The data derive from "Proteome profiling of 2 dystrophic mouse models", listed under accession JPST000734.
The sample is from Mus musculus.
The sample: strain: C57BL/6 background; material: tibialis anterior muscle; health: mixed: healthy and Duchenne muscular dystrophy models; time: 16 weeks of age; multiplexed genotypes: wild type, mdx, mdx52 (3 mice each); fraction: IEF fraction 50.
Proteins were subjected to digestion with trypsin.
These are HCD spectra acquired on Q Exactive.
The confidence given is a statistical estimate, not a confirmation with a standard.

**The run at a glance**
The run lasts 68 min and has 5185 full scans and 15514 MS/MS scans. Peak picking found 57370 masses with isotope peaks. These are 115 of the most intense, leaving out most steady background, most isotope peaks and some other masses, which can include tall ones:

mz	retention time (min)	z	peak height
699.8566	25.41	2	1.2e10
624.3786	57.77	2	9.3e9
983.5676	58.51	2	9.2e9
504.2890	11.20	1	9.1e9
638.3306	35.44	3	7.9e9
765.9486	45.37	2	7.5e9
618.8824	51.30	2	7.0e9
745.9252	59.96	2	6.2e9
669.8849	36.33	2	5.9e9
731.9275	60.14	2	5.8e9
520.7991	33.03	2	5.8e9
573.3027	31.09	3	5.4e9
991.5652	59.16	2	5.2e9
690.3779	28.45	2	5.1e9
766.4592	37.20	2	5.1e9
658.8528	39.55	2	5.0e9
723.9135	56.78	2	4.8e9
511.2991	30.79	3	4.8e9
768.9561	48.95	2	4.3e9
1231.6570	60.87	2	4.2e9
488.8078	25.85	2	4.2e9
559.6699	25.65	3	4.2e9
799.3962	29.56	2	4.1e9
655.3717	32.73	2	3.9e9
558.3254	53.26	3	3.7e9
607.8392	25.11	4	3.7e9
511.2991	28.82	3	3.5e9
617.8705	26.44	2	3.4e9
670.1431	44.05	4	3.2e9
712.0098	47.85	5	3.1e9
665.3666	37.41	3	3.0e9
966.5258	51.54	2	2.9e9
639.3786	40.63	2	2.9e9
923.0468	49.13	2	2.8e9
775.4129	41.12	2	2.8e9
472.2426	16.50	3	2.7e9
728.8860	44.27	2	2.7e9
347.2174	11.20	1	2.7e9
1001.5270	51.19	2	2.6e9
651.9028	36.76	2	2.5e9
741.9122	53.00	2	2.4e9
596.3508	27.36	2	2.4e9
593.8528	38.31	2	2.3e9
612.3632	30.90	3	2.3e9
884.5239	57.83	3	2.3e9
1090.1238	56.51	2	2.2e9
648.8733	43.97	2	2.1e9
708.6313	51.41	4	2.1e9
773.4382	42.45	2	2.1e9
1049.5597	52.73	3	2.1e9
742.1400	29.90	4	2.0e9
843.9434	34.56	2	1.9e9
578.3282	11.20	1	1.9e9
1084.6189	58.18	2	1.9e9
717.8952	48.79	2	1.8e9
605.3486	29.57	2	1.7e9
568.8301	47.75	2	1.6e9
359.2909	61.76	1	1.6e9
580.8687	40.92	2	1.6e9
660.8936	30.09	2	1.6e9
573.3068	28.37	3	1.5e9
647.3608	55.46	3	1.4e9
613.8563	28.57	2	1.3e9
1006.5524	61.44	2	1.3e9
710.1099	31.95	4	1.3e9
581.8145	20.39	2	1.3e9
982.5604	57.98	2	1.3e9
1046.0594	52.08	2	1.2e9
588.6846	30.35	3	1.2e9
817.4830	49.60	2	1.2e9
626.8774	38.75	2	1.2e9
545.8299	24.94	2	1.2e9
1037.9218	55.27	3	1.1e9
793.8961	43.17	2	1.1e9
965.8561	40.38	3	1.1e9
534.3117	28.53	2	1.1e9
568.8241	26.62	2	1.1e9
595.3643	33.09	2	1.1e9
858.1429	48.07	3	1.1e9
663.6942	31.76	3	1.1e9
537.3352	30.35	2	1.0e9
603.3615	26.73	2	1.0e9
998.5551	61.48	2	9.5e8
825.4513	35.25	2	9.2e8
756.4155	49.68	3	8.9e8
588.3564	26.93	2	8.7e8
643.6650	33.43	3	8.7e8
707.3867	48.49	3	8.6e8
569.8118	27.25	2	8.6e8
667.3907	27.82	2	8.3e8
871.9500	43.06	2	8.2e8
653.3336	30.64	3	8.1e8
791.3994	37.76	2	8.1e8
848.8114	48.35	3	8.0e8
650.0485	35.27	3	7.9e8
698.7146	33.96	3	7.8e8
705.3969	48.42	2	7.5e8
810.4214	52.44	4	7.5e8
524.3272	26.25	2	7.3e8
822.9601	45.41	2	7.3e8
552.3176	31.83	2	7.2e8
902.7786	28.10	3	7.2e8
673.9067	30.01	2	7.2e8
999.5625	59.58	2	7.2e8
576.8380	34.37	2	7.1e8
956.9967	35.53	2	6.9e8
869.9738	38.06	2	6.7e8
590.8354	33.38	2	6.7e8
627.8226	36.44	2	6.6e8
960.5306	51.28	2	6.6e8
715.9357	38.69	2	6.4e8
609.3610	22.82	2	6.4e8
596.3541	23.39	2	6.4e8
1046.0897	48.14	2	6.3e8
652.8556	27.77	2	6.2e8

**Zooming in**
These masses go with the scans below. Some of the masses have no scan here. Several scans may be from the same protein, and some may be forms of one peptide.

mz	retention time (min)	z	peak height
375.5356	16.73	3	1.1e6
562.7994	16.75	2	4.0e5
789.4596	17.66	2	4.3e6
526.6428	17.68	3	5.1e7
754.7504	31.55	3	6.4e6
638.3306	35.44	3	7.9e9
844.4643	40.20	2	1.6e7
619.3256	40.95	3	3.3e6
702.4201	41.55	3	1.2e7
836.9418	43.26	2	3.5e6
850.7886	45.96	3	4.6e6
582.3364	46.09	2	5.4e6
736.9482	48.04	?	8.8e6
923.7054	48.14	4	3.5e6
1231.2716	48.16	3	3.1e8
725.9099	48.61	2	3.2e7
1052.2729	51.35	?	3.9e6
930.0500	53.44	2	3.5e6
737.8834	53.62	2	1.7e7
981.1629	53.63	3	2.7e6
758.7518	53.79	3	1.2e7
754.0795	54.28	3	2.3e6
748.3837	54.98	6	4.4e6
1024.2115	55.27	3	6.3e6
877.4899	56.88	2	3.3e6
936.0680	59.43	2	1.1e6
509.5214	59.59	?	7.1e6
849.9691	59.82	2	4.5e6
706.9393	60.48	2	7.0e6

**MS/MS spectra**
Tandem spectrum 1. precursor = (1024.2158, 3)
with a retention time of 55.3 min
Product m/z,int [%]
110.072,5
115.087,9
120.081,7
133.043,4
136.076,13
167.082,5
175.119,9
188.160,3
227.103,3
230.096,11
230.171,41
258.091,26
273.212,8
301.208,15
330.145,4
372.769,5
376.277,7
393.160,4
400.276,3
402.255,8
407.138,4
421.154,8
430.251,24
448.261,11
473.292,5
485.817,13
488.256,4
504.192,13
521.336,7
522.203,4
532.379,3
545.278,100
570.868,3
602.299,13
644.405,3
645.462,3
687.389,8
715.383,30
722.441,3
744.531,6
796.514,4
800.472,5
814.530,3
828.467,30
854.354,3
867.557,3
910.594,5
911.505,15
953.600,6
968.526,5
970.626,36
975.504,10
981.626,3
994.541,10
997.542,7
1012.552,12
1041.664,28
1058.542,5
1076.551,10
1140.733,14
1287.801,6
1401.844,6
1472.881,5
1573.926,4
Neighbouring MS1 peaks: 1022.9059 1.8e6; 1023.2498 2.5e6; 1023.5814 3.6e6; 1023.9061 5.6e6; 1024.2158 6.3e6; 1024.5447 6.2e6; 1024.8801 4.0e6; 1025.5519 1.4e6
Peak annotations:
120.081 → immonium F
133.043 → immonium C(cam)
136.076 → immonium Y
175.119 → y1
227.103 → internal-PE
230.096 → internal-PC(cam)-CO
230.171 → whole tag
258.091 → internal-PC(cam)
273.212 → a1
301.208 → b1
372.769 → y4^2
402.255 → a2
421.154 → internal-PC(cam)Y
430.251 → b2
485.817 → y6^2
521.336 → y7^2
522.203 → internal-TPC(cam)Y
532.379 → y2
545.278 → b3
570.868 → y8^2
602.299 → b4
644.405 → y9^2
645.462 → y3
687.389 → a5
715.383 → b5
744.531 → y4
796.514 → internal-PEVLK(tmt)
800.472 → a6
828.467 → b6
911.505 → b7-CH4SO
953.600 → y6-NH3
970.626 → y6
975.504 → b7
997.542 → y15^2
1012.552 → b8-CH4SO
1041.664 → y7
1058.542 → b8-H2O
1076.551 → b8
1140.733 → y8
1287.801 → y9
1401.844 → y10
1472.881 → y11
1573.926 → y12
Proposed peptide: (tmt)-AEN(deam)GLLM(ox)TPC(cam)YTANFVAPEVLK(tmt)R selected as M+1 - 0.90
Protein: Ribosomal protein S6 kinase alpha-1 (Rps6ka1, P18653) (or a close relative)

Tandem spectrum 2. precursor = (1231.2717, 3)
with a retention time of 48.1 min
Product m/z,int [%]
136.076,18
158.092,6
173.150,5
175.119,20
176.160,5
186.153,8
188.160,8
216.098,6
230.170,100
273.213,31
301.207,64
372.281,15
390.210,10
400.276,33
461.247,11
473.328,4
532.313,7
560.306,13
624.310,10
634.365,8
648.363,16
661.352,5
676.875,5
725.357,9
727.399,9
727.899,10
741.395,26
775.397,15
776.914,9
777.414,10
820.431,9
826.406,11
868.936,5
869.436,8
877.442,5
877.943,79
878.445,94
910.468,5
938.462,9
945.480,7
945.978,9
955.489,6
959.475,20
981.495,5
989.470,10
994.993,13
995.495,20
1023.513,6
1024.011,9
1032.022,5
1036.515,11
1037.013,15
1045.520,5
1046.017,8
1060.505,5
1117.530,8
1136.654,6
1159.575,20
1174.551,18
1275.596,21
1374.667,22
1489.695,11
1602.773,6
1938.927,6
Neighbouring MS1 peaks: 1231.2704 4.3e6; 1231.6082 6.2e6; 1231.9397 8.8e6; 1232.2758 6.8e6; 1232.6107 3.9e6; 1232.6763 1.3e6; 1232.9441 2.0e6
Peak annotations:
136.076 → immonium Y
158.092 → y1-NH3
175.119 → y1
216.098 → internal-TN
230.170 → whole tag
273.213 → a1
301.207 → b1
372.281 → a2
390.210 → y3
400.276 → b2
461.247 → y4
532.313 → a3
560.306 → b3
624.310 → y5
648.363 → b7^2
661.352 → b4
676.875 → b8^2
725.357 → y6
741.395 → b9^2
775.397 → b5
776.914 → b10^2
777.414 → b10^2 isotope
820.431 → b11^2
826.406 → y7
868.936 → b12-H2O^2
869.436 → b12-NH3^2
877.943 → b12^2
878.445 → b12^2 isotope
910.468 → a6
938.462 → b6
959.475 → b13^2
989.470 → y8
994.993 → b14^2
995.495 → b14^2 isotope
1036.515 → b15-H2O^2
1037.013 → b15-NH3^2
1045.520 → b15^2
1046.017 → b15^2 isotope
1060.505 → y9
1117.530 → y10
1159.575 → b17^2
1174.551 → y11
1275.596 → y12
1374.667 → y13
1489.695 → y14
1602.773 → y15
Proposed peptide: (tmt)-AVC(cam)TNYK(tmt)GEASDYATLDVTGGAYTTYASQR - 0.99
Protein: Titin (Ttn, A2ASS6)

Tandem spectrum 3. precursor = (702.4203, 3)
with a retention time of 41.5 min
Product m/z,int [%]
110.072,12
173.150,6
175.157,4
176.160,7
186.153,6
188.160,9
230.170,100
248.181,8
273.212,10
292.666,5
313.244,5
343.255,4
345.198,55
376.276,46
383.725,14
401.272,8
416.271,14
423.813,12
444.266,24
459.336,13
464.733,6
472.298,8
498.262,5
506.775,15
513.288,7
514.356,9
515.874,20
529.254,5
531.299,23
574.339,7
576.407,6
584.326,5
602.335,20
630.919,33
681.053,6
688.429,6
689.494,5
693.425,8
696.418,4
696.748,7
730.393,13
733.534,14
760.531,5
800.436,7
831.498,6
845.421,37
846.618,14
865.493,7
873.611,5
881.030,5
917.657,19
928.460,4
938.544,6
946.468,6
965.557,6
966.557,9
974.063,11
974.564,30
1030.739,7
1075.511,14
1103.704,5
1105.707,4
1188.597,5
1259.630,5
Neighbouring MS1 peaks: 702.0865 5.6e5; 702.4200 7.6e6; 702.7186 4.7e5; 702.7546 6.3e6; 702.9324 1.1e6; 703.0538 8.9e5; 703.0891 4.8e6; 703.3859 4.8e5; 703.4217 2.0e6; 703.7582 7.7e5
Peak annotations:
230.170 → whole tag
345.198 → b1
376.276 → y1
416.271 → a2
423.813 → y3^2
444.266 → b2
459.336 → y4^2
513.288 → b3-H2O
515.874 → y5^2
531.299 → b3
574.339 → a4
584.326 → b4-H2O
602.335 → b4
630.919 → y7^2
688.429 → y8^2
696.418 → prec-H2O^3
696.748 → prec-NH3^3
730.393 → b5
733.534 → y2
831.498 → y11^2
845.421 → b6
846.618 → y3
865.493 → b12^2
881.030 → y12^2
917.657 → y4
928.460 → b7-H2O
946.468 → b7
1030.739 → y5
1075.511 → b8
1188.597 → b9
1259.630 → b10
Proposed peptide: (tmt)-DVSAQDTELALK(tmt)K(tmt) - 0.99
Protein: L-threonine aldolase (Tha1, Q6XPS7)

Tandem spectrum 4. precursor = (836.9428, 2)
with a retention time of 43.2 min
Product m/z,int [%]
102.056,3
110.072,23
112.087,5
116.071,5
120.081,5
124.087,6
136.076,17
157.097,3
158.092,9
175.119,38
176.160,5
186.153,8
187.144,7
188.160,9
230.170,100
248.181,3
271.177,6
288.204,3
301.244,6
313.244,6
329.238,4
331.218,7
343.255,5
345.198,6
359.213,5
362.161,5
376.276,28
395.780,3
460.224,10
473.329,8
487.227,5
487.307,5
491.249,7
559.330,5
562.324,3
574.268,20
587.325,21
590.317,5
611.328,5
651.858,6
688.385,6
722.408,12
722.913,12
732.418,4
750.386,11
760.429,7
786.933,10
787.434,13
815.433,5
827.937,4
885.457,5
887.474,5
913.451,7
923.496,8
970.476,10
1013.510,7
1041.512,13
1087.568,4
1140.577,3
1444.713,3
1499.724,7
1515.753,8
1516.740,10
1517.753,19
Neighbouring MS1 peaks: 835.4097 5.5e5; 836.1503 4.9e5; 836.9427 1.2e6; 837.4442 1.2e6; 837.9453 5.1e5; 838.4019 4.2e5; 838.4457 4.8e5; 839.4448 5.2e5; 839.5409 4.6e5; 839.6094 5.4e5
Peak annotations:
102.056 → immonium E
112.087 → immonium R-NH3
136.076 → immonium Y
158.092 → y1-NH3
175.119 → y1
230.170 → whole tag
271.177 → y2-NH3
288.204 → y2
331.218 → a1
359.213 → b1
559.330 → a2
587.325 → b2
750.386 → b3
760.429 → y8
827.937 → prec-H2O^2
885.457 → a4
913.451 → b4
923.496 → y9
970.476 → b5
1013.510 → a6
1041.512 → b6
1140.577 → b7
Proposed peptide: (tmt)-EK(succ)YYGAVGSTLR - 0.90
Protein: Titin (Ttn, A2ASS6)

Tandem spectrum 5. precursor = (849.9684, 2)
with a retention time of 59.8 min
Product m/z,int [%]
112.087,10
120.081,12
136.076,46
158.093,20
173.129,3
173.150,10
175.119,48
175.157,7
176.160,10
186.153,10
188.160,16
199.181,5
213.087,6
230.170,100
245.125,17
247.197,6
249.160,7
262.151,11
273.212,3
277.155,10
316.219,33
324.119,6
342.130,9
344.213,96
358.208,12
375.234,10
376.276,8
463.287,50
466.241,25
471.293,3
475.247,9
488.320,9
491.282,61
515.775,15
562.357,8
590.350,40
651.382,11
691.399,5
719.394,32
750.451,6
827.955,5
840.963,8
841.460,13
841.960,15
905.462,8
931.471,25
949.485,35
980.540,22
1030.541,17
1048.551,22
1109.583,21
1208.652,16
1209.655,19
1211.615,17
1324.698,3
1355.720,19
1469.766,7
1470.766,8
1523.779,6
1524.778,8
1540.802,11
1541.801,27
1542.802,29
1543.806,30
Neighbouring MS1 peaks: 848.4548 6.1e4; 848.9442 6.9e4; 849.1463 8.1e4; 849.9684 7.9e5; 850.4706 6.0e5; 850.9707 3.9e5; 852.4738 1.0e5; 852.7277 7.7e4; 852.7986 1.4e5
Peak annotations:
112.087 → immonium R-NH3
120.081 → immonium F
136.076 → immonium Y
158.093 → y1-NH3
175.119 → y1
230.170 → whole tag
245.125 → y2-NH3
249.160 → internal-YL-CO
262.151 → y2
277.155 → internal-YL
316.219 → a1
344.213 → b1
358.208 → y3-NH3
375.234 → y3
463.287 → a2
471.293 → y4-NH3
488.320 → y4
491.282 → b2
562.357 → a3
590.350 → b3
651.382 → y5
691.399 → a4
719.394 → b4
750.451 → y6
840.963 → prec-H2O^2
841.460 → prec-NH3^2
841.960 → prec-NH3^2 isotope
931.471 → b6-H2O
949.485 → b6
980.540 → y8
1030.541 → b7-H2O
1048.551 → b7
1109.583 → y9
1208.652 → y10
1209.655 → y10 isotope
1211.615 → b8
1324.698 → b9
1355.720 → y11
Proposed peptide: (tmt)-NFVEETVYLLSR - 0.99
Protein: Vacuolar protein sorting-associated protein 41 homolog (Vps41, Q5KU39)

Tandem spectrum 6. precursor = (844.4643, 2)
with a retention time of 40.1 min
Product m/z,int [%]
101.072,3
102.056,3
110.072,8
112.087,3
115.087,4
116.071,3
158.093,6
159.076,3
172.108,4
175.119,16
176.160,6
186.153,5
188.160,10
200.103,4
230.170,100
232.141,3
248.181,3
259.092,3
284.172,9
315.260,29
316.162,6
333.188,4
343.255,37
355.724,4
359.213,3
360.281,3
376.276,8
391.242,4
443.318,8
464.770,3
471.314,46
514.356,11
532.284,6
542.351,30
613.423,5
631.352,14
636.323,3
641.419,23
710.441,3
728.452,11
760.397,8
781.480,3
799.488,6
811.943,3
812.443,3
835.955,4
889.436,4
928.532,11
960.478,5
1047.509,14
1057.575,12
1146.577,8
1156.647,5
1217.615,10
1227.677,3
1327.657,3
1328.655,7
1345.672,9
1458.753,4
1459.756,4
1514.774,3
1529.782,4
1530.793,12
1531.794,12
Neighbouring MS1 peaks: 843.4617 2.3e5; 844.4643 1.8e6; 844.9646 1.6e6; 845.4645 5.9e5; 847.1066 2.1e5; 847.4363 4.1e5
Peak annotations:
101.072 → immonium Q
102.056 → immonium E
112.087 → immonium R-NH3
158.093 → y1-NH3
159.076 → internal-SA
172.108 → internal-QA-CO
175.119 → y1
200.103 → internal-QA
230.170 → whole tag
232.141 → y2
259.092 → internal-EE
315.260 → a1
316.162 → y3-NH3
333.188 → y3
343.255 → b1
443.318 → a2
471.314 → b2
514.356 → a3
532.284 → y5
542.351 → b3
613.423 → a4
631.352 → y6
641.419 → b4
710.441 → b5-H2O
728.452 → b5
760.397 → y7
781.480 → b6-H2O
799.488 → b6
835.955 → prec-NH3^2
889.436 → y8
928.532 → b7
960.478 → y9
1047.509 → y10
1057.575 → b8
1146.577 → y11
1156.647 → b9
1217.615 → y12
1227.677 → b10
1327.657 → y13-H2O
1328.655 → y13-NH3
1345.672 → y13
Proposed peptide: (tmt)-LQAVSAEEVAQTGR - 0.99
Protein: L-threonine aldolase (Tha1, Q6XPS7)

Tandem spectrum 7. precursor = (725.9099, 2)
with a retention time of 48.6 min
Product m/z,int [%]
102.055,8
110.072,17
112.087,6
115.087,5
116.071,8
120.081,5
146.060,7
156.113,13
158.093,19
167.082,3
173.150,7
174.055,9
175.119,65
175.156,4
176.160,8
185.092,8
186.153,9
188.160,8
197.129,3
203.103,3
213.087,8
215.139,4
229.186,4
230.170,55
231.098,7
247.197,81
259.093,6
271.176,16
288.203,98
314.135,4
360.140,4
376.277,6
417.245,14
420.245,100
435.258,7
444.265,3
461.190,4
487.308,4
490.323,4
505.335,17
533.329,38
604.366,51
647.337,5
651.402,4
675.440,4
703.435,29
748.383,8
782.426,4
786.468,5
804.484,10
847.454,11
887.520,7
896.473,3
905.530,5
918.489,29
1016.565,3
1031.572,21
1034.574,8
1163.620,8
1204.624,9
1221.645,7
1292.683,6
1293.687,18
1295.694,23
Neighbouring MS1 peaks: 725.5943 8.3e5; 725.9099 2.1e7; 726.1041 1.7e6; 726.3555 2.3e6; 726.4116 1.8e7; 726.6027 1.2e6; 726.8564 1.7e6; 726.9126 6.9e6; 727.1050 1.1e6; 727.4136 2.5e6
Peak annotations:
102.055 → immonium E
112.087 → immonium R-NH3
158.093 → y1-NH3
175.119 → y1
185.092 → internal-TT-H2O
203.103 → internal-TT
213.087 → internal-TE-H2O
230.170 → whole tag
231.098 → internal-TE
259.093 → internal-EE
271.176 → y2-NH3
288.203 → y2
360.140 → internal-TEE
417.245 → y3
420.245 → b1
461.190 → internal-TTEE
505.335 → a2
533.329 → b2
604.366 → b3
647.337 → y5
675.440 → a4
703.435 → b4
748.383 → y6
786.468 → b5-H2O
804.484 → b5
847.454 → y7
887.520 → b6-H2O
905.530 → b6
918.489 → y8
1016.565 → b7-H2O
1031.572 → y9
1034.574 → b7
1163.620 → b8
Proposed peptide: (tmt)-W(kyn)IAVTTEEIR - 0.90
Protein: Titin (Ttn, A2ASS6)

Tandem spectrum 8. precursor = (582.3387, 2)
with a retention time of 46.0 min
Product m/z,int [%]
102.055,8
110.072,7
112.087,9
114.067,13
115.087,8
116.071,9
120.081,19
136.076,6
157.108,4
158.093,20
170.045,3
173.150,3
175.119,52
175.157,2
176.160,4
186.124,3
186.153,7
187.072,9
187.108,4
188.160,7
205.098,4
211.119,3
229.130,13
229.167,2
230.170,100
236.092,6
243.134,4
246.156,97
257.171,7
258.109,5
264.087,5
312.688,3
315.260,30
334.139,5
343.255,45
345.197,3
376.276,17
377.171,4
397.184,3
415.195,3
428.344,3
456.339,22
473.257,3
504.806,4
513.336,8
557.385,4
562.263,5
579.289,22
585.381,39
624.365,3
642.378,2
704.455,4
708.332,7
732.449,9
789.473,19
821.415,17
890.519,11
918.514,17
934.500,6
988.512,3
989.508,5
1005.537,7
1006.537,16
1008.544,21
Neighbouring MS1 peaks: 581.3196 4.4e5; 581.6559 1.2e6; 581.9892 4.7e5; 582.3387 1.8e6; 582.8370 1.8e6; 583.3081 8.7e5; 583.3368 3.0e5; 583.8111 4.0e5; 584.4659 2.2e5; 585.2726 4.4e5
Peak annotations:
102.055 → immonium E
112.087 → immonium R-NH3
120.081 → immonium F
157.108 → y1-H2O
158.093 → y1-NH3
175.119 → y1
187.072 → internal-GQ(deam)
205.098 → internal-FG
229.130 → y2-NH3
230.170 → whole tag
243.134 → internal-IE
246.156 → y2
258.109 → internal-GQ(deam)A
315.260 → a1
334.139 → internal-EFG
343.255 → b1
415.195 → y4-NH3
428.344 → a2
456.339 → b2
557.385 → a3
562.263 → y5-NH3
579.289 → y5
585.381 → b3
704.455 → a4
708.332 → y6
732.449 → b4
789.473 → b5
821.415 → y7
890.519 → a6
918.514 → b6
Proposed peptide: (tmt)-IIEFGQ(deam)AR - 0.90
Protein: Titin (Ttn, A2ASS6)

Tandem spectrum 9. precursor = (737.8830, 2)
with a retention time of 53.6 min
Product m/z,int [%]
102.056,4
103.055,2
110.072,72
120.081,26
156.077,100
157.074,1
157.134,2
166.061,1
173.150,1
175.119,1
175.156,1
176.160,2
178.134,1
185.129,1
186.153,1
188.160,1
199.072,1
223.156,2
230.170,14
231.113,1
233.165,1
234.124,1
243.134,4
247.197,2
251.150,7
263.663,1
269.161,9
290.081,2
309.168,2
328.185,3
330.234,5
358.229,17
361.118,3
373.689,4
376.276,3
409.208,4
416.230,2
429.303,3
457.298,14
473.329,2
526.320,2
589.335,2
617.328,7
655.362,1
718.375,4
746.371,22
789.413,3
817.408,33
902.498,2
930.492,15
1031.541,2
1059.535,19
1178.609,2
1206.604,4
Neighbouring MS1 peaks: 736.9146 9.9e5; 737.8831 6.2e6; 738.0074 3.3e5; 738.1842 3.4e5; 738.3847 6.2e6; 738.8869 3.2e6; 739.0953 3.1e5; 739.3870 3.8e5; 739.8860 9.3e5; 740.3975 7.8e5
Peak annotations:
102.056 → immonium E
110.072 → immonium H
120.081 → immonium F
156.077 → y1
157.134 → internal-AL-CO
185.129 → internal-AL
230.170 → whole tag
243.134 → internal-LE
251.150 → y2-H2O
269.161 → y2
290.081 → internal-C(cam)E
330.234 → a1
358.229 → b1
361.118 → internal-C(cam)EA
416.230 → y3
429.303 → a2
457.298 → b2
589.335 → a3
617.328 → b3
718.375 → a4
746.371 → b4
789.413 → a5
817.408 → b5
902.498 → a6
930.492 → b6
1031.541 → a7
1059.535 → b7
1178.609 → a8
1206.604 → b8
Proposed peptide: (tmt)-QVC(cam)EALEFLH - 0.99
Protein: Titin (Ttn, A2ASS6)

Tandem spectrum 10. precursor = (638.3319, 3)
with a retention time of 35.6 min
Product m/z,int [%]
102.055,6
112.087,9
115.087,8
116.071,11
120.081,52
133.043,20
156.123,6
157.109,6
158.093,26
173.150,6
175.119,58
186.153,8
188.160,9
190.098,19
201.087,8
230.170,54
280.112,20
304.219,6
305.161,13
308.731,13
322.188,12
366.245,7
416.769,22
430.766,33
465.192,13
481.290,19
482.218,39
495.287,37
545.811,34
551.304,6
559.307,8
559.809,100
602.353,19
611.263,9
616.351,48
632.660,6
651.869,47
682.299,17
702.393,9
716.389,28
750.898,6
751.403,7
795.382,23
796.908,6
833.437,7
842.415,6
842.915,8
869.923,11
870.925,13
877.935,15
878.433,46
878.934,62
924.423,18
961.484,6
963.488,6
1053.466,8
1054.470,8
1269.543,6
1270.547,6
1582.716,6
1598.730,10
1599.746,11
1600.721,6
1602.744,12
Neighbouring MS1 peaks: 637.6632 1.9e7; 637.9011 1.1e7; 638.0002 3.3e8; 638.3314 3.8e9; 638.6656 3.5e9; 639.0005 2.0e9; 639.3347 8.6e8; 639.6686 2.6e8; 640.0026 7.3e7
Peak annotations:
102.055 → immonium E
112.087 → immonium R-NH3
120.081 → immonium F
133.043 → immonium C(cam)
157.109 → y1-H2O
158.093 → y1-NH3
175.119 → y1
201.087 → internal-AE
230.170 → whole tag
305.161 → y2-NH3
322.188 → y2
366.245 → b3^2
430.766 → b4^2
465.192 → y3-NH3
482.218 → y3
495.287 → b5^2
559.809 → b6^2
611.263 → y4
616.351 → b7^2
632.660 → prec-NH3^3
651.869 → b8^2
682.299 → y5
716.389 → b9^2
795.382 → y6
924.423 → y7
1053.466 → y8
1054.470 → y8 isotope
1269.543 → y10
1270.547 → y10 isotope
Proposed peptide: (tmt)-GK(tmt)SEEELAEC(cam)FR - 0.99
Protein: Troponin C, skeletal muscle (Tnnc2, P20801)

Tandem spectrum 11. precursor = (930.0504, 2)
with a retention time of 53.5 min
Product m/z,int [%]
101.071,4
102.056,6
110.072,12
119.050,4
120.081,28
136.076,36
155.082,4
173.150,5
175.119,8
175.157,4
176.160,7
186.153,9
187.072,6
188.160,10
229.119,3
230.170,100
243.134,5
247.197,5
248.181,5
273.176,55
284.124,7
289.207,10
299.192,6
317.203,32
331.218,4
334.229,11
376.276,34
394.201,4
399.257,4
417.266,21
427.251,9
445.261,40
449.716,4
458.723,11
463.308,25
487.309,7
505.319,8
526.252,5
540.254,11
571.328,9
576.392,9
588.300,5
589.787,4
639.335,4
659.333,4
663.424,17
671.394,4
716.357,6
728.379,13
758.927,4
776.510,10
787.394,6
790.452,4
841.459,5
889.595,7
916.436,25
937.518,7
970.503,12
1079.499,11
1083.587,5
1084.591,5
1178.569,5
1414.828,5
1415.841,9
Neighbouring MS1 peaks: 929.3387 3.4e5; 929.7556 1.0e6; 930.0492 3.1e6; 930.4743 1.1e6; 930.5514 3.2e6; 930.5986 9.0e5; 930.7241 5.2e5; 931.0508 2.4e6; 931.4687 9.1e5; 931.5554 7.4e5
Peak annotations:
101.071 → immonium Q
102.056 → immonium E
230.170 → whole tag
284.124 → internal-PGE
289.207 → a1
317.203 → b1
376.276 → y1
417.266 → a2
427.251 → b2-H2O
445.261 → b2
463.308 → y2
526.252 → internal-PGELE
576.392 → y3
639.335 → internal-PGELEI
663.424 → y4
728.379 → b5
776.510 → y5
841.459 → b6
889.595 → y6
970.503 → b7
1083.587 → b8
1084.591 → b8 isotope
1414.828 → y11
Proposed peptide: (tmt)-SQPGELEILSISK(tmt) - 0.99
Protein: Titin (Ttn, A2ASS6)

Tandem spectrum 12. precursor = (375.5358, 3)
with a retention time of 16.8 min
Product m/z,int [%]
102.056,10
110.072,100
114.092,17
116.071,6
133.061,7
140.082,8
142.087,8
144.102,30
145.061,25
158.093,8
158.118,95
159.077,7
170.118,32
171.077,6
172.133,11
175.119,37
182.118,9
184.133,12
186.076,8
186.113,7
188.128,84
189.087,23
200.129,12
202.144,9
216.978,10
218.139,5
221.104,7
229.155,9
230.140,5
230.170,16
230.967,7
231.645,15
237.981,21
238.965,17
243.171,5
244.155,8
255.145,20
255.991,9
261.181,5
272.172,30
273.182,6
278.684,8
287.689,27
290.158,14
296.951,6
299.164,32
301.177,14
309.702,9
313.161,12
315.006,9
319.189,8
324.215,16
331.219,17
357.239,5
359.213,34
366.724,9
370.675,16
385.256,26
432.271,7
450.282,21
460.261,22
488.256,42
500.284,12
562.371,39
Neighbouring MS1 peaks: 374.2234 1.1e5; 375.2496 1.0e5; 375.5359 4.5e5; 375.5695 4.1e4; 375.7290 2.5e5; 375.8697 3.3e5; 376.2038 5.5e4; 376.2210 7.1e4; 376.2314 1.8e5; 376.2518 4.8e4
Peak annotations:
102.056 → immonium E
110.072 → immonium H
158.093 → y1-NH3
175.119 → y1
230.170 → whole tag
255.145 → y2-NH3
272.172 → y2
313.161 → b3^2
331.219 → a1
359.213 → b1
370.675 → b4^2
385.256 → y3
460.261 → a2
488.256 → b2
500.284 → y4
Proposed peptide: (tmt)-EEHDIPR - 0.99
Protein: Inorganic pyrophosphatase 2, mitochondrial (Ppa2, Q91VM9)

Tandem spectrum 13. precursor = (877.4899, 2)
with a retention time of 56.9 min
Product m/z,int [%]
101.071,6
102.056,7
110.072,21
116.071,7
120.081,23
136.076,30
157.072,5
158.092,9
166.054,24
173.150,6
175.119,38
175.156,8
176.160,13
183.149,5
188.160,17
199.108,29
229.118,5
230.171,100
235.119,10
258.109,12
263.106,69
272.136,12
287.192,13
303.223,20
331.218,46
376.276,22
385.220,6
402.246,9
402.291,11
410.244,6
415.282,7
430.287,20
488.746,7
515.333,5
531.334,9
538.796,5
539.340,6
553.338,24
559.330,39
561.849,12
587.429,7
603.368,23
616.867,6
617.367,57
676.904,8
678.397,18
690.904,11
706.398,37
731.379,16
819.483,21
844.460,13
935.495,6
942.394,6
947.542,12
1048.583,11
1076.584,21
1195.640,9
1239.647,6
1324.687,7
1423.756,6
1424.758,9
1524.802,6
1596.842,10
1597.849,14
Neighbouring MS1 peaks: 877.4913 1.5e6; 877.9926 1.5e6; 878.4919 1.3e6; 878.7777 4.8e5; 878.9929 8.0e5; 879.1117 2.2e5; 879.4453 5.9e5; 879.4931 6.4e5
Peak annotations:
101.071 → immonium Q
102.056 → immonium E
120.081 → immonium F
136.076 → immonium Y
158.092 → y1-NH3
175.119 → y1
229.118 → internal-VE
230.171 → whole tag
258.109 → internal-QE
272.136 → y2-NH3
303.223 → a1
331.218 → b1
385.220 → y3-NH3
402.246 → y3
402.291 → a2
430.287 → b2
515.333 → y4
531.334 → a3
559.330 → b3
678.397 → y5
706.398 → b4
819.483 → b5
935.495 → y7
947.542 → b6
1048.583 → y8
1076.584 → b7
1195.640 → y9
1239.647 → b8
1324.687 → y10
1423.756 → y11
1424.758 → y11 isotope
Proposed peptide: (tmt)-TVEFLQEYIINR - 0.99
Protein: A-kinase anchor protein 8 (Akap8, Q9DBR0)

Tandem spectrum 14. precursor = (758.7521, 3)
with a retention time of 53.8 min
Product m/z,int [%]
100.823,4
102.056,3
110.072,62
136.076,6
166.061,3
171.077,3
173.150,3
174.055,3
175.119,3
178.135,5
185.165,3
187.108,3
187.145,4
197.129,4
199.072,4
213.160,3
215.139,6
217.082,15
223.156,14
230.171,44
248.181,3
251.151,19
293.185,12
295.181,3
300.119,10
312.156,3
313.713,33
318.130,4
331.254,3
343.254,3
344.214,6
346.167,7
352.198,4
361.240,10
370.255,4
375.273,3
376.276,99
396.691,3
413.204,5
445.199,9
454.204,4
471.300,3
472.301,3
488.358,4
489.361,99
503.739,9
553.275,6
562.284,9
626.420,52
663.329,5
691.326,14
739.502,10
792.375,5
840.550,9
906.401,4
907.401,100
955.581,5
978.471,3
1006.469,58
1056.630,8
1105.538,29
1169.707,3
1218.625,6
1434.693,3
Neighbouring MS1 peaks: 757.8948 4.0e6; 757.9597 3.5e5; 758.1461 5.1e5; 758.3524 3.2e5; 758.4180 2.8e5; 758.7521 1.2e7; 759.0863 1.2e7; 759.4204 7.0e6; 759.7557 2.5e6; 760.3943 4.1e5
Peak annotations:
102.056 → immonium E
110.072 → immonium H
185.165 → internal-VL-CO
187.145 → internal-LT-CO
197.129 → internal-LT-H2O
199.072 → internal-TD-H2O
213.160 → internal-VL
215.139 → internal-LT
217.082 → internal-TD
223.156 → internal-LH-CO
230.171 → whole tag
251.151 → internal-LH
300.119 → internal-TDT-H2O
313.713 → y3^2
318.130 → internal-TDT
344.214 → b1
352.198 → internal-TLH
370.255 → y4^2
376.276 → y1
489.361 → y2
562.284 → b2
626.420 → y3
663.329 → a3
691.326 → b3
739.502 → y4
792.375 → b4
840.550 → y5
907.401 → b5
955.581 → y6
978.471 → a6
1006.469 → b6
1056.630 → y7
1105.538 → b7
1169.707 → y8
1218.625 → b8
1434.693 → b10
Proposed peptide: (tmt)-NW(diox)ETDVVLTDTLHLK(tmt) - 0.90
Protein: Nitric oxide synthase 1 (Nos1, Q9Z0J4)

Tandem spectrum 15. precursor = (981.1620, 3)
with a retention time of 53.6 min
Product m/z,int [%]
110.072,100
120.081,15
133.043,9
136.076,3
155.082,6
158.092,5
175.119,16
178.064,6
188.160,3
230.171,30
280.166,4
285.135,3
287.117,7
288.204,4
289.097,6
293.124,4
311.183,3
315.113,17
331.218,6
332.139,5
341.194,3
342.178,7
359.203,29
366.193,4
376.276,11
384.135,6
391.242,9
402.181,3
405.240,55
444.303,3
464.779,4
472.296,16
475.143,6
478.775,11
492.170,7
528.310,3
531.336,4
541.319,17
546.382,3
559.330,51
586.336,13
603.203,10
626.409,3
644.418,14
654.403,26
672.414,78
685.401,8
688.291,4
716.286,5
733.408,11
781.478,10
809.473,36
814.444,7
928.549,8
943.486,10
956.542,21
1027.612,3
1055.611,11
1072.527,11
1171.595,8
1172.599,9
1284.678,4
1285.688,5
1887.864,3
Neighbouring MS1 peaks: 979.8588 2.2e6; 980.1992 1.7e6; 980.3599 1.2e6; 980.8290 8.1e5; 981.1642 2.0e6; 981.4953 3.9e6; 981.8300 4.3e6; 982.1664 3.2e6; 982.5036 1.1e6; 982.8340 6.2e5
Peak annotations:
110.072 → immonium H
120.081 → immonium F
133.043 → immonium C(cam)
155.082 → internal-PG
158.092 → y1-NH3
175.119 → y1
230.171 → whole tag
285.135 → internal-HF
289.097 → internal-C(cam)Q
315.113 → internal-PGC(cam)
331.218 → a1
341.194 → y3-H2O
342.178 → y3-NH3
359.203 → y3
402.181 → internal-C(cam)QL
405.240 → b5^2
444.303 → a2
472.296 → b2
475.143 → internal-PGC(cam)C(cam)
478.775 → b6^2
528.310 → b7^2
531.336 → a3
541.319 → b3-H2O
559.330 → b3
586.336 → y5
603.203 → internal-PGC(cam)C(cam)Q
644.418 → a4
654.403 → b4-H2O
672.414 → b4
685.401 → y6
716.286 → internal-PGC(cam)C(cam)QL
781.478 → a5
809.473 → b5
814.444 → y7
928.549 → a6
943.486 → y8
956.542 → b6
1027.612 → a7
1055.611 → b7
1072.527 → y9
1171.595 → y10
1172.599 → y10 isotope
1284.678 → y11
1285.688 → y11 isotope
Proposed peptide: (tmt)-ELSIHFVPGC(cam)C(cam)QLVEEEVNIPSR - 0.99
Protein: Methionine adenosyltransferase 2 subunit beta (Mat2b, Q99LB6)

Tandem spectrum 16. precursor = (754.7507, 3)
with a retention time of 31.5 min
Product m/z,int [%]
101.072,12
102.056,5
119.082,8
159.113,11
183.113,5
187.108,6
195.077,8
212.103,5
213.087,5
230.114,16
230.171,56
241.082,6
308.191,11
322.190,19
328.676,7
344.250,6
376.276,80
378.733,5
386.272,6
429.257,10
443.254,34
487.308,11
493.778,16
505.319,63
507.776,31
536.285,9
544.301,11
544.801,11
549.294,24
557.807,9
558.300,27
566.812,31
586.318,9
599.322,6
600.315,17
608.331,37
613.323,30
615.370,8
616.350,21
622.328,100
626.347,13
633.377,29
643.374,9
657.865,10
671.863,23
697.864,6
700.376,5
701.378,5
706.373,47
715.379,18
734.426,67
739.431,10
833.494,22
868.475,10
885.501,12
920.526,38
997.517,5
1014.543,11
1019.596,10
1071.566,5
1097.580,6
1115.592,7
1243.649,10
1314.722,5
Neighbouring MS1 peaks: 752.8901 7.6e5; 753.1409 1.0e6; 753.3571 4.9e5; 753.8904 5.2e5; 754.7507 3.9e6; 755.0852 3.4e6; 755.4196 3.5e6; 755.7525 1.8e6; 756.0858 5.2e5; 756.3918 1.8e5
Peak annotations:
101.072 → immonium Q
102.056 → immonium E
159.113 → internal-VS-CO
187.108 → internal-VS
212.103 → internal-TQ-H2O
230.114 → internal-TQ
230.171 → whole tag
308.191 → y3-H2O^2
322.190 → b3^2
376.276 → y1
378.733 → b4^2
386.272 → b1
443.254 → b5^2
487.308 → y2-H2O
505.319 → y2
507.776 → b6^2
549.294 → b7-H2O^2
558.300 → b7^2
613.323 → b8-H2O^2
615.370 → y3-H2O
616.350 → y3-NH3
622.328 → b8^2
626.347 → b3-NH3
633.377 → y3
643.374 → b3
671.863 → b9^2
706.373 → b10-H2O^2
715.379 → b10^2
734.426 → y4
739.431 → b4-NH3
833.494 → y5
868.475 → b5-NH3
885.501 → b5
920.526 → y6
997.517 → b6-NH3
1014.543 → b6
1019.596 → y7
1097.580 → b7-H2O
1115.592 → b7
1243.649 → b8
Proposed peptide: (tmt)-RQELEETQVSVTQEK(tmt) - 0.99
Protein: Myosin-7B (Myh7b, A2AQP0)

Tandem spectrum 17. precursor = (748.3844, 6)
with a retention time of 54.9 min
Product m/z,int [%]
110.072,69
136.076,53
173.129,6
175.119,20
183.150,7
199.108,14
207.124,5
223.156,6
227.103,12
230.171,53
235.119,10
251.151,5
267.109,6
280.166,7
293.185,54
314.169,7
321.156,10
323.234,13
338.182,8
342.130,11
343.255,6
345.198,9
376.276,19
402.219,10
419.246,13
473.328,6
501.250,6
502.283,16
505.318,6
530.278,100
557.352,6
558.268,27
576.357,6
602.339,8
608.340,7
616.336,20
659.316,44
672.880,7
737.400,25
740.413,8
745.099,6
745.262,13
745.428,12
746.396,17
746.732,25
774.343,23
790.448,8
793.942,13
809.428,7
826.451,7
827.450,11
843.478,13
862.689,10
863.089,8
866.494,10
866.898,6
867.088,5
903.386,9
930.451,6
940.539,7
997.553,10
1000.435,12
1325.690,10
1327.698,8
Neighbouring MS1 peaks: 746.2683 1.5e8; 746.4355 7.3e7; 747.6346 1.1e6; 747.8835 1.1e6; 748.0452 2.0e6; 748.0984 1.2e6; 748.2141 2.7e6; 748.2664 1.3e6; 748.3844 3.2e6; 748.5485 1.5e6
Peak annotations:
110.072 → immonium H
136.076 → immonium Y
175.119 → y1
199.108 → internal-PE-CO
207.124 → internal-PH-CO
223.156 → internal-HI-CO
227.103 → internal-PE
230.171 → whole tag
235.119 → internal-PH
251.151 → internal-HI
267.109 → internal-HE
321.156 → y2-NH3
338.182 → y2
342.130 → internal-PED
345.198 → b1
402.219 → b2
501.250 → y3
502.283 → a3
530.278 → b3
558.268 → y4
608.340 → b15^3
616.336 → b10^2
659.316 → y5
672.880 → b11^2
737.400 → b12^2
740.413 → b5
746.396 → b19^3
746.732 → b19^3 isotope
774.343 → y6
793.942 → b13^2
827.450 → b6
843.478 → b14^2
903.386 → y7
940.539 → b7
997.553 → b8
1000.435 → y8
Proposed peptide: (tmt)-DGQPLSLGPHIEIVHEGLDYYALHIRDTLPEDTGYYR selected as M+3 - 0.99
Protein: Titin (Ttn, A2ASS6)

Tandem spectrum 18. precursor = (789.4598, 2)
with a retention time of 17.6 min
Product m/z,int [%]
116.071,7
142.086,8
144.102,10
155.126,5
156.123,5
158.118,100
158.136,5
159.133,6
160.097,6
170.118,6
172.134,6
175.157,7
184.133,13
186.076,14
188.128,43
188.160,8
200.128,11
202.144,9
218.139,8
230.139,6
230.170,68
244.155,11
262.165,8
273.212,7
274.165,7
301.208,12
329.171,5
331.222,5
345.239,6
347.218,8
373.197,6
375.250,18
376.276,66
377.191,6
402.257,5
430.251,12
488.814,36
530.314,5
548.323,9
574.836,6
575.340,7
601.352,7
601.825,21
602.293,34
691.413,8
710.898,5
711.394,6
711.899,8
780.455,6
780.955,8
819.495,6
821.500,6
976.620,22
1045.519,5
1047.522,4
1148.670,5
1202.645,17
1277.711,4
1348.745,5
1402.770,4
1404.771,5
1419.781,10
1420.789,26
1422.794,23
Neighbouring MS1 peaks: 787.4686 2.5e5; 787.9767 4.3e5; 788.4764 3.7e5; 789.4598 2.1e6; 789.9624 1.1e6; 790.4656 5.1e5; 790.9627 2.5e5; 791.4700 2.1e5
Peak annotations:
230.170 → whole tag
273.212 → a1
301.208 → b1
376.276 → y1
402.257 → a2
430.251 → b2
488.814 → y5^2
530.314 → y3-H2O
548.323 → y3
574.836 → y7^2
575.340 → y7^2 isotope
601.352 → internal-GDAK(tmt)
601.825 → b8^2
602.293 → b4
780.455 → prec-H2O^2
780.955 → prec-H2O^2 isotope
976.620 → y5
1148.670 → y7
1202.645 → b8
1277.711 → y8
Proposed peptide: (tmt)-AEGDAK(tmt)GDK(tmt) - 0.95
Protein: Non-histone chromosomal protein HMG-17 (Hmgn2, P09602)

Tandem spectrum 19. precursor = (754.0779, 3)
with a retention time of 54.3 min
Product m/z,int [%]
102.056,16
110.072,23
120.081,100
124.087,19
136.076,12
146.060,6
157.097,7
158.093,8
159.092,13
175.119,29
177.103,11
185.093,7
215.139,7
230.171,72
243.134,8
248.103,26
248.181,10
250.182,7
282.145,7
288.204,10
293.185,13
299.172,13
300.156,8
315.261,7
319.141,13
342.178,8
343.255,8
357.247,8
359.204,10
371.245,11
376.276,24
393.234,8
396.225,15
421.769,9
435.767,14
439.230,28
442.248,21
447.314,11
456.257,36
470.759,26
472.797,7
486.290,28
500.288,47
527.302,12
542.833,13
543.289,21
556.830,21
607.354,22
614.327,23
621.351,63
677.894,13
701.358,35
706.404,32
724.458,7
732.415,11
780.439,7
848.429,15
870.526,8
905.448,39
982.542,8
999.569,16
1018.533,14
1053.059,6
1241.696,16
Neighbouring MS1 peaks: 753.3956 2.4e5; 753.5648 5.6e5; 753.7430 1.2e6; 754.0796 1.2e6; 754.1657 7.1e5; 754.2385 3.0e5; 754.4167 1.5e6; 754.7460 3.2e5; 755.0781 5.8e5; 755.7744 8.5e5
Peak annotations:
102.056 → immonium E
120.081 → immonium F
157.097 → internal-SP-CO
158.093 → y1-NH3
175.119 → y1
185.093 → internal-SP
215.139 → internal-LE-CO
230.171 → whole tag
243.134 → internal-LE
250.182 → b2^2
282.145 → internal-SPP
300.156 → internal-ELG
315.261 → a1
342.178 → y3-NH3
343.255 → b1
359.204 → y3
371.245 → b4^2
435.767 → b5^2
439.230 → y4-NH3
456.257 → y4
500.288 → b6^2
543.289 → y5
556.830 → b7^2
614.327 → y6
621.351 → b8^2
677.894 → b9^2
701.358 → y7
706.404 → b10^2
724.458 → b4-NH3
848.429 → y8
870.526 → b5
905.448 → y9
982.542 → b6-NH3
999.569 → b6
1018.533 → y10
1241.696 → b8
Proposed peptide: (tmt)-LRLEEELELGFSASPPSR selected as M+1 - 0.99
Protein: Titin (Ttn, A2ASS6)

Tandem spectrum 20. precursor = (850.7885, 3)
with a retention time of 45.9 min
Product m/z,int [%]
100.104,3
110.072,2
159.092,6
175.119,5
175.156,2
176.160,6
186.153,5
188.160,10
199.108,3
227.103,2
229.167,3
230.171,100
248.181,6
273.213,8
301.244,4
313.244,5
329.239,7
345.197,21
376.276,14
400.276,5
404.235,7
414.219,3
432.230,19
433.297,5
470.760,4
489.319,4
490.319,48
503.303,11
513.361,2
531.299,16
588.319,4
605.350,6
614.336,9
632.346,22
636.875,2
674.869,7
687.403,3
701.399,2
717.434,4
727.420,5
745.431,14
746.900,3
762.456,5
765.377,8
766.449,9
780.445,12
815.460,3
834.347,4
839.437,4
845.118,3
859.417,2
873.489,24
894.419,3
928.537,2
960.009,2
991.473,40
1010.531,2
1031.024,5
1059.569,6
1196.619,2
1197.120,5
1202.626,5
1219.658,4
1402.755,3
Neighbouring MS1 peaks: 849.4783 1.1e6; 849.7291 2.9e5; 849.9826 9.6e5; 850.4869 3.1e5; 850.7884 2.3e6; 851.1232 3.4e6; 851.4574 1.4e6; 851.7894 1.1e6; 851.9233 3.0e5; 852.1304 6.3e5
Peak annotations:
159.092 → immonium W
199.108 → internal-PE-CO
227.103 → internal-PE
230.171 → whole tag
345.197 → b1
376.276 → y1
404.235 → a2
414.219 → b2-H2O
432.230 → b2
433.297 → y2
490.319 → y3
503.303 → a3
531.299 → b3
588.319 → y4-NH3
605.350 → y4
614.336 → b4-H2O
632.346 → b4
674.869 → y8^2
687.403 → internal-WE(me)K(tmt)
717.434 → a5
727.420 → b5-H2O
745.431 → b5
765.377 → y5
780.445 → b9^2
815.460 → internal-QWE(me)K(tmt)
839.437 → y10^2
845.118 → prec-NH3^3
873.489 → b6
894.419 → y6
960.009 → y12^2
991.473 → y7
1010.531 → y13^2
1031.024 → b13^2
1059.569 → b7
1202.626 → b8
Proposed peptide: (tmt)-DSVTLQWE(me)K(tmt)PEC(cam)DGGK(tmt) - 0.90
Protein: Titin (Ttn, A2ASS6)

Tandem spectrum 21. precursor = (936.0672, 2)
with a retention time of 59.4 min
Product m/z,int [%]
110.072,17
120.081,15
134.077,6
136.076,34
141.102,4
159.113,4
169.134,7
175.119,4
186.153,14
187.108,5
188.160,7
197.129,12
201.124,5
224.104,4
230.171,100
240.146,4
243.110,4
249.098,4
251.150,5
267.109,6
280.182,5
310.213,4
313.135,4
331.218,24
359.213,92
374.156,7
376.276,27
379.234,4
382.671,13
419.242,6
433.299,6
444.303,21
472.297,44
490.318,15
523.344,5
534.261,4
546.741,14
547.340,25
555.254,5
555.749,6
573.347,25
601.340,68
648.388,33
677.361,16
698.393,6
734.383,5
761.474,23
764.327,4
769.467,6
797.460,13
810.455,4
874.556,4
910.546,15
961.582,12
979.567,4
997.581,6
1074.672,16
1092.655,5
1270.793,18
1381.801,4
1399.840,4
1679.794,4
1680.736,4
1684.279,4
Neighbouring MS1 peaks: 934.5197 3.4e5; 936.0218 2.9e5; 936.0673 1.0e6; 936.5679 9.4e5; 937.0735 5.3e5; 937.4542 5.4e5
Peak annotations:
169.134 → internal-PV-CO
197.129 → internal-PV
201.124 → internal-LS
230.171 → whole tag
310.213 → internal-PVL
331.218 → a1
359.213 → b1
376.276 → y1
433.299 → y2
444.303 → a2
472.297 → b2
490.318 → y3
547.340 → y4
573.347 → a3
601.340 → b3
648.388 → y5
698.393 → b4
761.474 → y6
769.467 → a5
797.460 → b5
874.556 → y7
910.546 → b6
961.582 → y8
979.567 → b7-H2O
997.581 → b7
1074.672 → y9
1092.655 → b8-H2O
1270.793 → y11
1399.840 → y12
Proposed peptide: (tmt)-EIEPVLSILTGGGK(tmt) - 0.99
Protein: Nitric oxide synthase 1 (Nos1, Q9Z0J4)

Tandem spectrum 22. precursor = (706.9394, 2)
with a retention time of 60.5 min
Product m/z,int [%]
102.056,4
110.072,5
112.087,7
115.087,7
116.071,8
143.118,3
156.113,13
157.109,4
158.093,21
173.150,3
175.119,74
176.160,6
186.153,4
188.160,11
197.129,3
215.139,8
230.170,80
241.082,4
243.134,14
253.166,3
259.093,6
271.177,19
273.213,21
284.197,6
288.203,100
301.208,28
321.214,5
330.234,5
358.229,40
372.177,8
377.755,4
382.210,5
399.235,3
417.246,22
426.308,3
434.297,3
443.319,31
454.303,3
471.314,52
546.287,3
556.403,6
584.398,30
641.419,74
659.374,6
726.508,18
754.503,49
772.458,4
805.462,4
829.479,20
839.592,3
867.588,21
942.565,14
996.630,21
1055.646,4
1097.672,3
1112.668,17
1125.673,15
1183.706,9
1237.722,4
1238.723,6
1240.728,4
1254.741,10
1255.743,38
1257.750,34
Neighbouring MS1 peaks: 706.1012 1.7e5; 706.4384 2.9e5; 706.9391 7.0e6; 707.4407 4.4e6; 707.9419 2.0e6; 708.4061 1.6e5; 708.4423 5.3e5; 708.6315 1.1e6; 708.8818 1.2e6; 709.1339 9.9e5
Peak annotations:
102.056 → immonium E
112.087 → immonium R-NH3
157.109 → y1-H2O
158.093 → y1-NH3
175.119 → y1
215.139 → internal-LE-CO
230.170 → whole tag
241.082 → internal-EE-H2O
243.134 → internal-LE
259.093 → internal-EE
271.177 → y2-NH3
273.213 → a1
284.197 → internal-GLL
288.203 → y2
301.208 → b1
330.234 → a2
358.229 → b2
372.177 → internal-LEE
399.235 → y3-H2O
417.246 → y3
443.319 → a3
471.314 → b3
546.287 → y4
556.403 → a4
584.398 → b4
641.419 → b5
659.374 → y5
726.508 → a6
754.503 → b6
772.458 → y6
829.479 → y7
839.592 → a7
867.588 → b7
942.565 → y8
996.630 → b8
1055.646 → y9
1097.672 → a9
1112.668 → y10
1125.673 → b9
Proposed peptide: (tmt)-AGLLGILEELR - 0.99
Protein: Myosin-7B (Myh7b, A2AQP0)

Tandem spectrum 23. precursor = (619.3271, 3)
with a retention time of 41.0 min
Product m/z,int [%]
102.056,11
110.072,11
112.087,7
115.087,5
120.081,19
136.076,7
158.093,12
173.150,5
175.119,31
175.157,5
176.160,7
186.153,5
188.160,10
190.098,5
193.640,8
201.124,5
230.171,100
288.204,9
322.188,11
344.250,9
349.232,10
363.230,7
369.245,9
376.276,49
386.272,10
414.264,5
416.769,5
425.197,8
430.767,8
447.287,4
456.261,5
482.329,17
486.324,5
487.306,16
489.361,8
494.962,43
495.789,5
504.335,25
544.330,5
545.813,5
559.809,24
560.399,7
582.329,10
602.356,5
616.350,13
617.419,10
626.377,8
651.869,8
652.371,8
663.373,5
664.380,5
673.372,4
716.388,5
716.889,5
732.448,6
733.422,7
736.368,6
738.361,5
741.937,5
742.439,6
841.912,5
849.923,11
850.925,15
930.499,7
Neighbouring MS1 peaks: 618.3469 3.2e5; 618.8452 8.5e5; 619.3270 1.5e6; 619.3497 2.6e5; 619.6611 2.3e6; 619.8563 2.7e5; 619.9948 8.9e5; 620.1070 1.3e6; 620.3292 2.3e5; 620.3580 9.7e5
Compared with scan 10, this peptide measures about 57.01 Da lighter. Shared peaks include scan 10's b4^2, b6^2, b7^2, b8^2, b9^2, y1 and y2. Shifted by that mass: that scan's y3 to 425.197, y6 to 738.361.
Peak annotations:
102.056 → immonium E
112.087 → immonium R-NH3
120.081 → immonium F
158.093 → y1-NH3
175.119 → y1
230.171 → whole tag
322.188 → y2
425.197 → y3
430.767 → b4^2
559.809 → b6^2
616.350 → b7^2
651.869 → b8^2
652.371 → b8^2 isotope
716.388 → b9^2
716.889 → b9^2 isotope
738.361 → y6
Proposed peptide: (tmt)-GK(tmt)SEEELAECFR - 0.99
Protein: Troponin C, skeletal muscle (Tnnc2, P20801)

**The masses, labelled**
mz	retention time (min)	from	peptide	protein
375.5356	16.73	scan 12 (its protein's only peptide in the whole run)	(tmt)-EEHDIPR	Ppa2 (rests on one peptide)
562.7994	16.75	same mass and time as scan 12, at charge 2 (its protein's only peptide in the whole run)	(tmt)-EEHDIPR	Ppa2 (rests on one peptide)
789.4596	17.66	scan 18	(tmt)-AEGDAK(tmt)GDK(tmt)	Hmgn2
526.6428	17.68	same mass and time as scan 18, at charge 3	(tmt)-AEGDAK(tmt)GDK(tmt)	Hmgn2
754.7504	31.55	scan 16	(tmt)-RQELEETQVSVTQEK(tmt)	Myh7b
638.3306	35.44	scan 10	(tmt)-GK(tmt)SEEELAEC(cam)FR	Tnnc2
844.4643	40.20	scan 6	(tmt)-LQAVSAEEVAQTGR	Tha1
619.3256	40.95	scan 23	(tmt)-GK(tmt)SEEELAECFR	Tnnc2
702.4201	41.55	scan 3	(tmt)-DVSAQDTELALK(tmt)K(tmt)	Tha1
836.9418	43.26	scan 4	(tmt)-EK(succ)YYGAVGSTLR	Ttn
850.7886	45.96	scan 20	(tmt)-DSVTLQWE(me)K(tmt)PEC(cam)DGGK(tmt)	Ttn
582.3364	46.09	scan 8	(tmt)-IIEFGQ(deam)AR	Ttn
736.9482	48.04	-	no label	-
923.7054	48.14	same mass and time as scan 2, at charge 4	(tmt)-AVC(cam)TNYK(tmt)GEASDYATLDVTGGAYTTYASQR	Ttn
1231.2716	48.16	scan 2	(tmt)-AVC(cam)TNYK(tmt)GEASDYATLDVTGGAYTTYASQR	Ttn
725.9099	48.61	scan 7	(tmt)-W(kyn)IAVTTEEIR	Ttn
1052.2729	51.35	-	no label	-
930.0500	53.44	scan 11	(tmt)-SQPGELEILSISK(tmt)	Ttn
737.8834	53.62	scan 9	(tmt)-QVC(cam)EALEFLH	Ttn
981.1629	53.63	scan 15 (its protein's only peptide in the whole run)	(tmt)-ELSIHFVPGC(cam)C(cam)QLVEEEVNIPSR	Mat2b (rests on one peptide)
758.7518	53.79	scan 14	(tmt)-NW(diox)ETDVVLTDTLHLK(tmt)	Nos1
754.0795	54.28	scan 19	(tmt)-LRLEEELELGFSASPPSR selected as M+1	Ttn
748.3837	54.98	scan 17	(tmt)-DGQPLSLGPHIEIVHEGLDYYALHIRDTLPEDTGYYR selected as M+3	Ttn
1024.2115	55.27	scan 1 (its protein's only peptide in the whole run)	(tmt)-AEN(deam)GLLM(ox)TPC(cam)YTANFVAPEVLK(tmt)R selected as M+1	Rps6ka1 (or a close relative) (rests on one peptide)
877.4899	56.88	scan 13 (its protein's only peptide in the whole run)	(tmt)-TVEFLQEYIINR	Akap8 (rests on one peptide)
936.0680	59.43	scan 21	(tmt)-EIEPVLSILTGGGK(tmt)	Nos1
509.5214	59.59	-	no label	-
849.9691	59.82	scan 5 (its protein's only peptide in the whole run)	(tmt)-NFVEETVYLLSR	Vps41 (rests on one peptide)
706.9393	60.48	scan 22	(tmt)-AGLLGILEELR	Myh7b

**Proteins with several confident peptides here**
- Scans 2, 4, 7, 8, 9, 11, 17, 19 and 20: 9 peptides of Titin (Ttn, A2ASS6). These scans cover residues 32221-32249, 32425-32436, 32660-32669, 33143-33152, 33178-33185, 33619-33655, 33902-33919 and 34235-34264 of its 35213 residues.
- Scans 3 and 6: 2 peptides of L-threonine aldolase (Tha1, Q6XPS7). These scans cover residues 344-357 and 378-390 of its 400 residues.
- Scans 14 and 21: 2 peptides of Nitric oxide synthase 1 (Nos1, Q9Z0J4). These scans cover residues 203-216 and 305-319 of its 1429 residues.
- Scans 16 and 22: 2 peptides of Myosin-7B (Myh7b, A2AQP0). These scans cover residues 774-784 and 877-891 of its 1941 residues.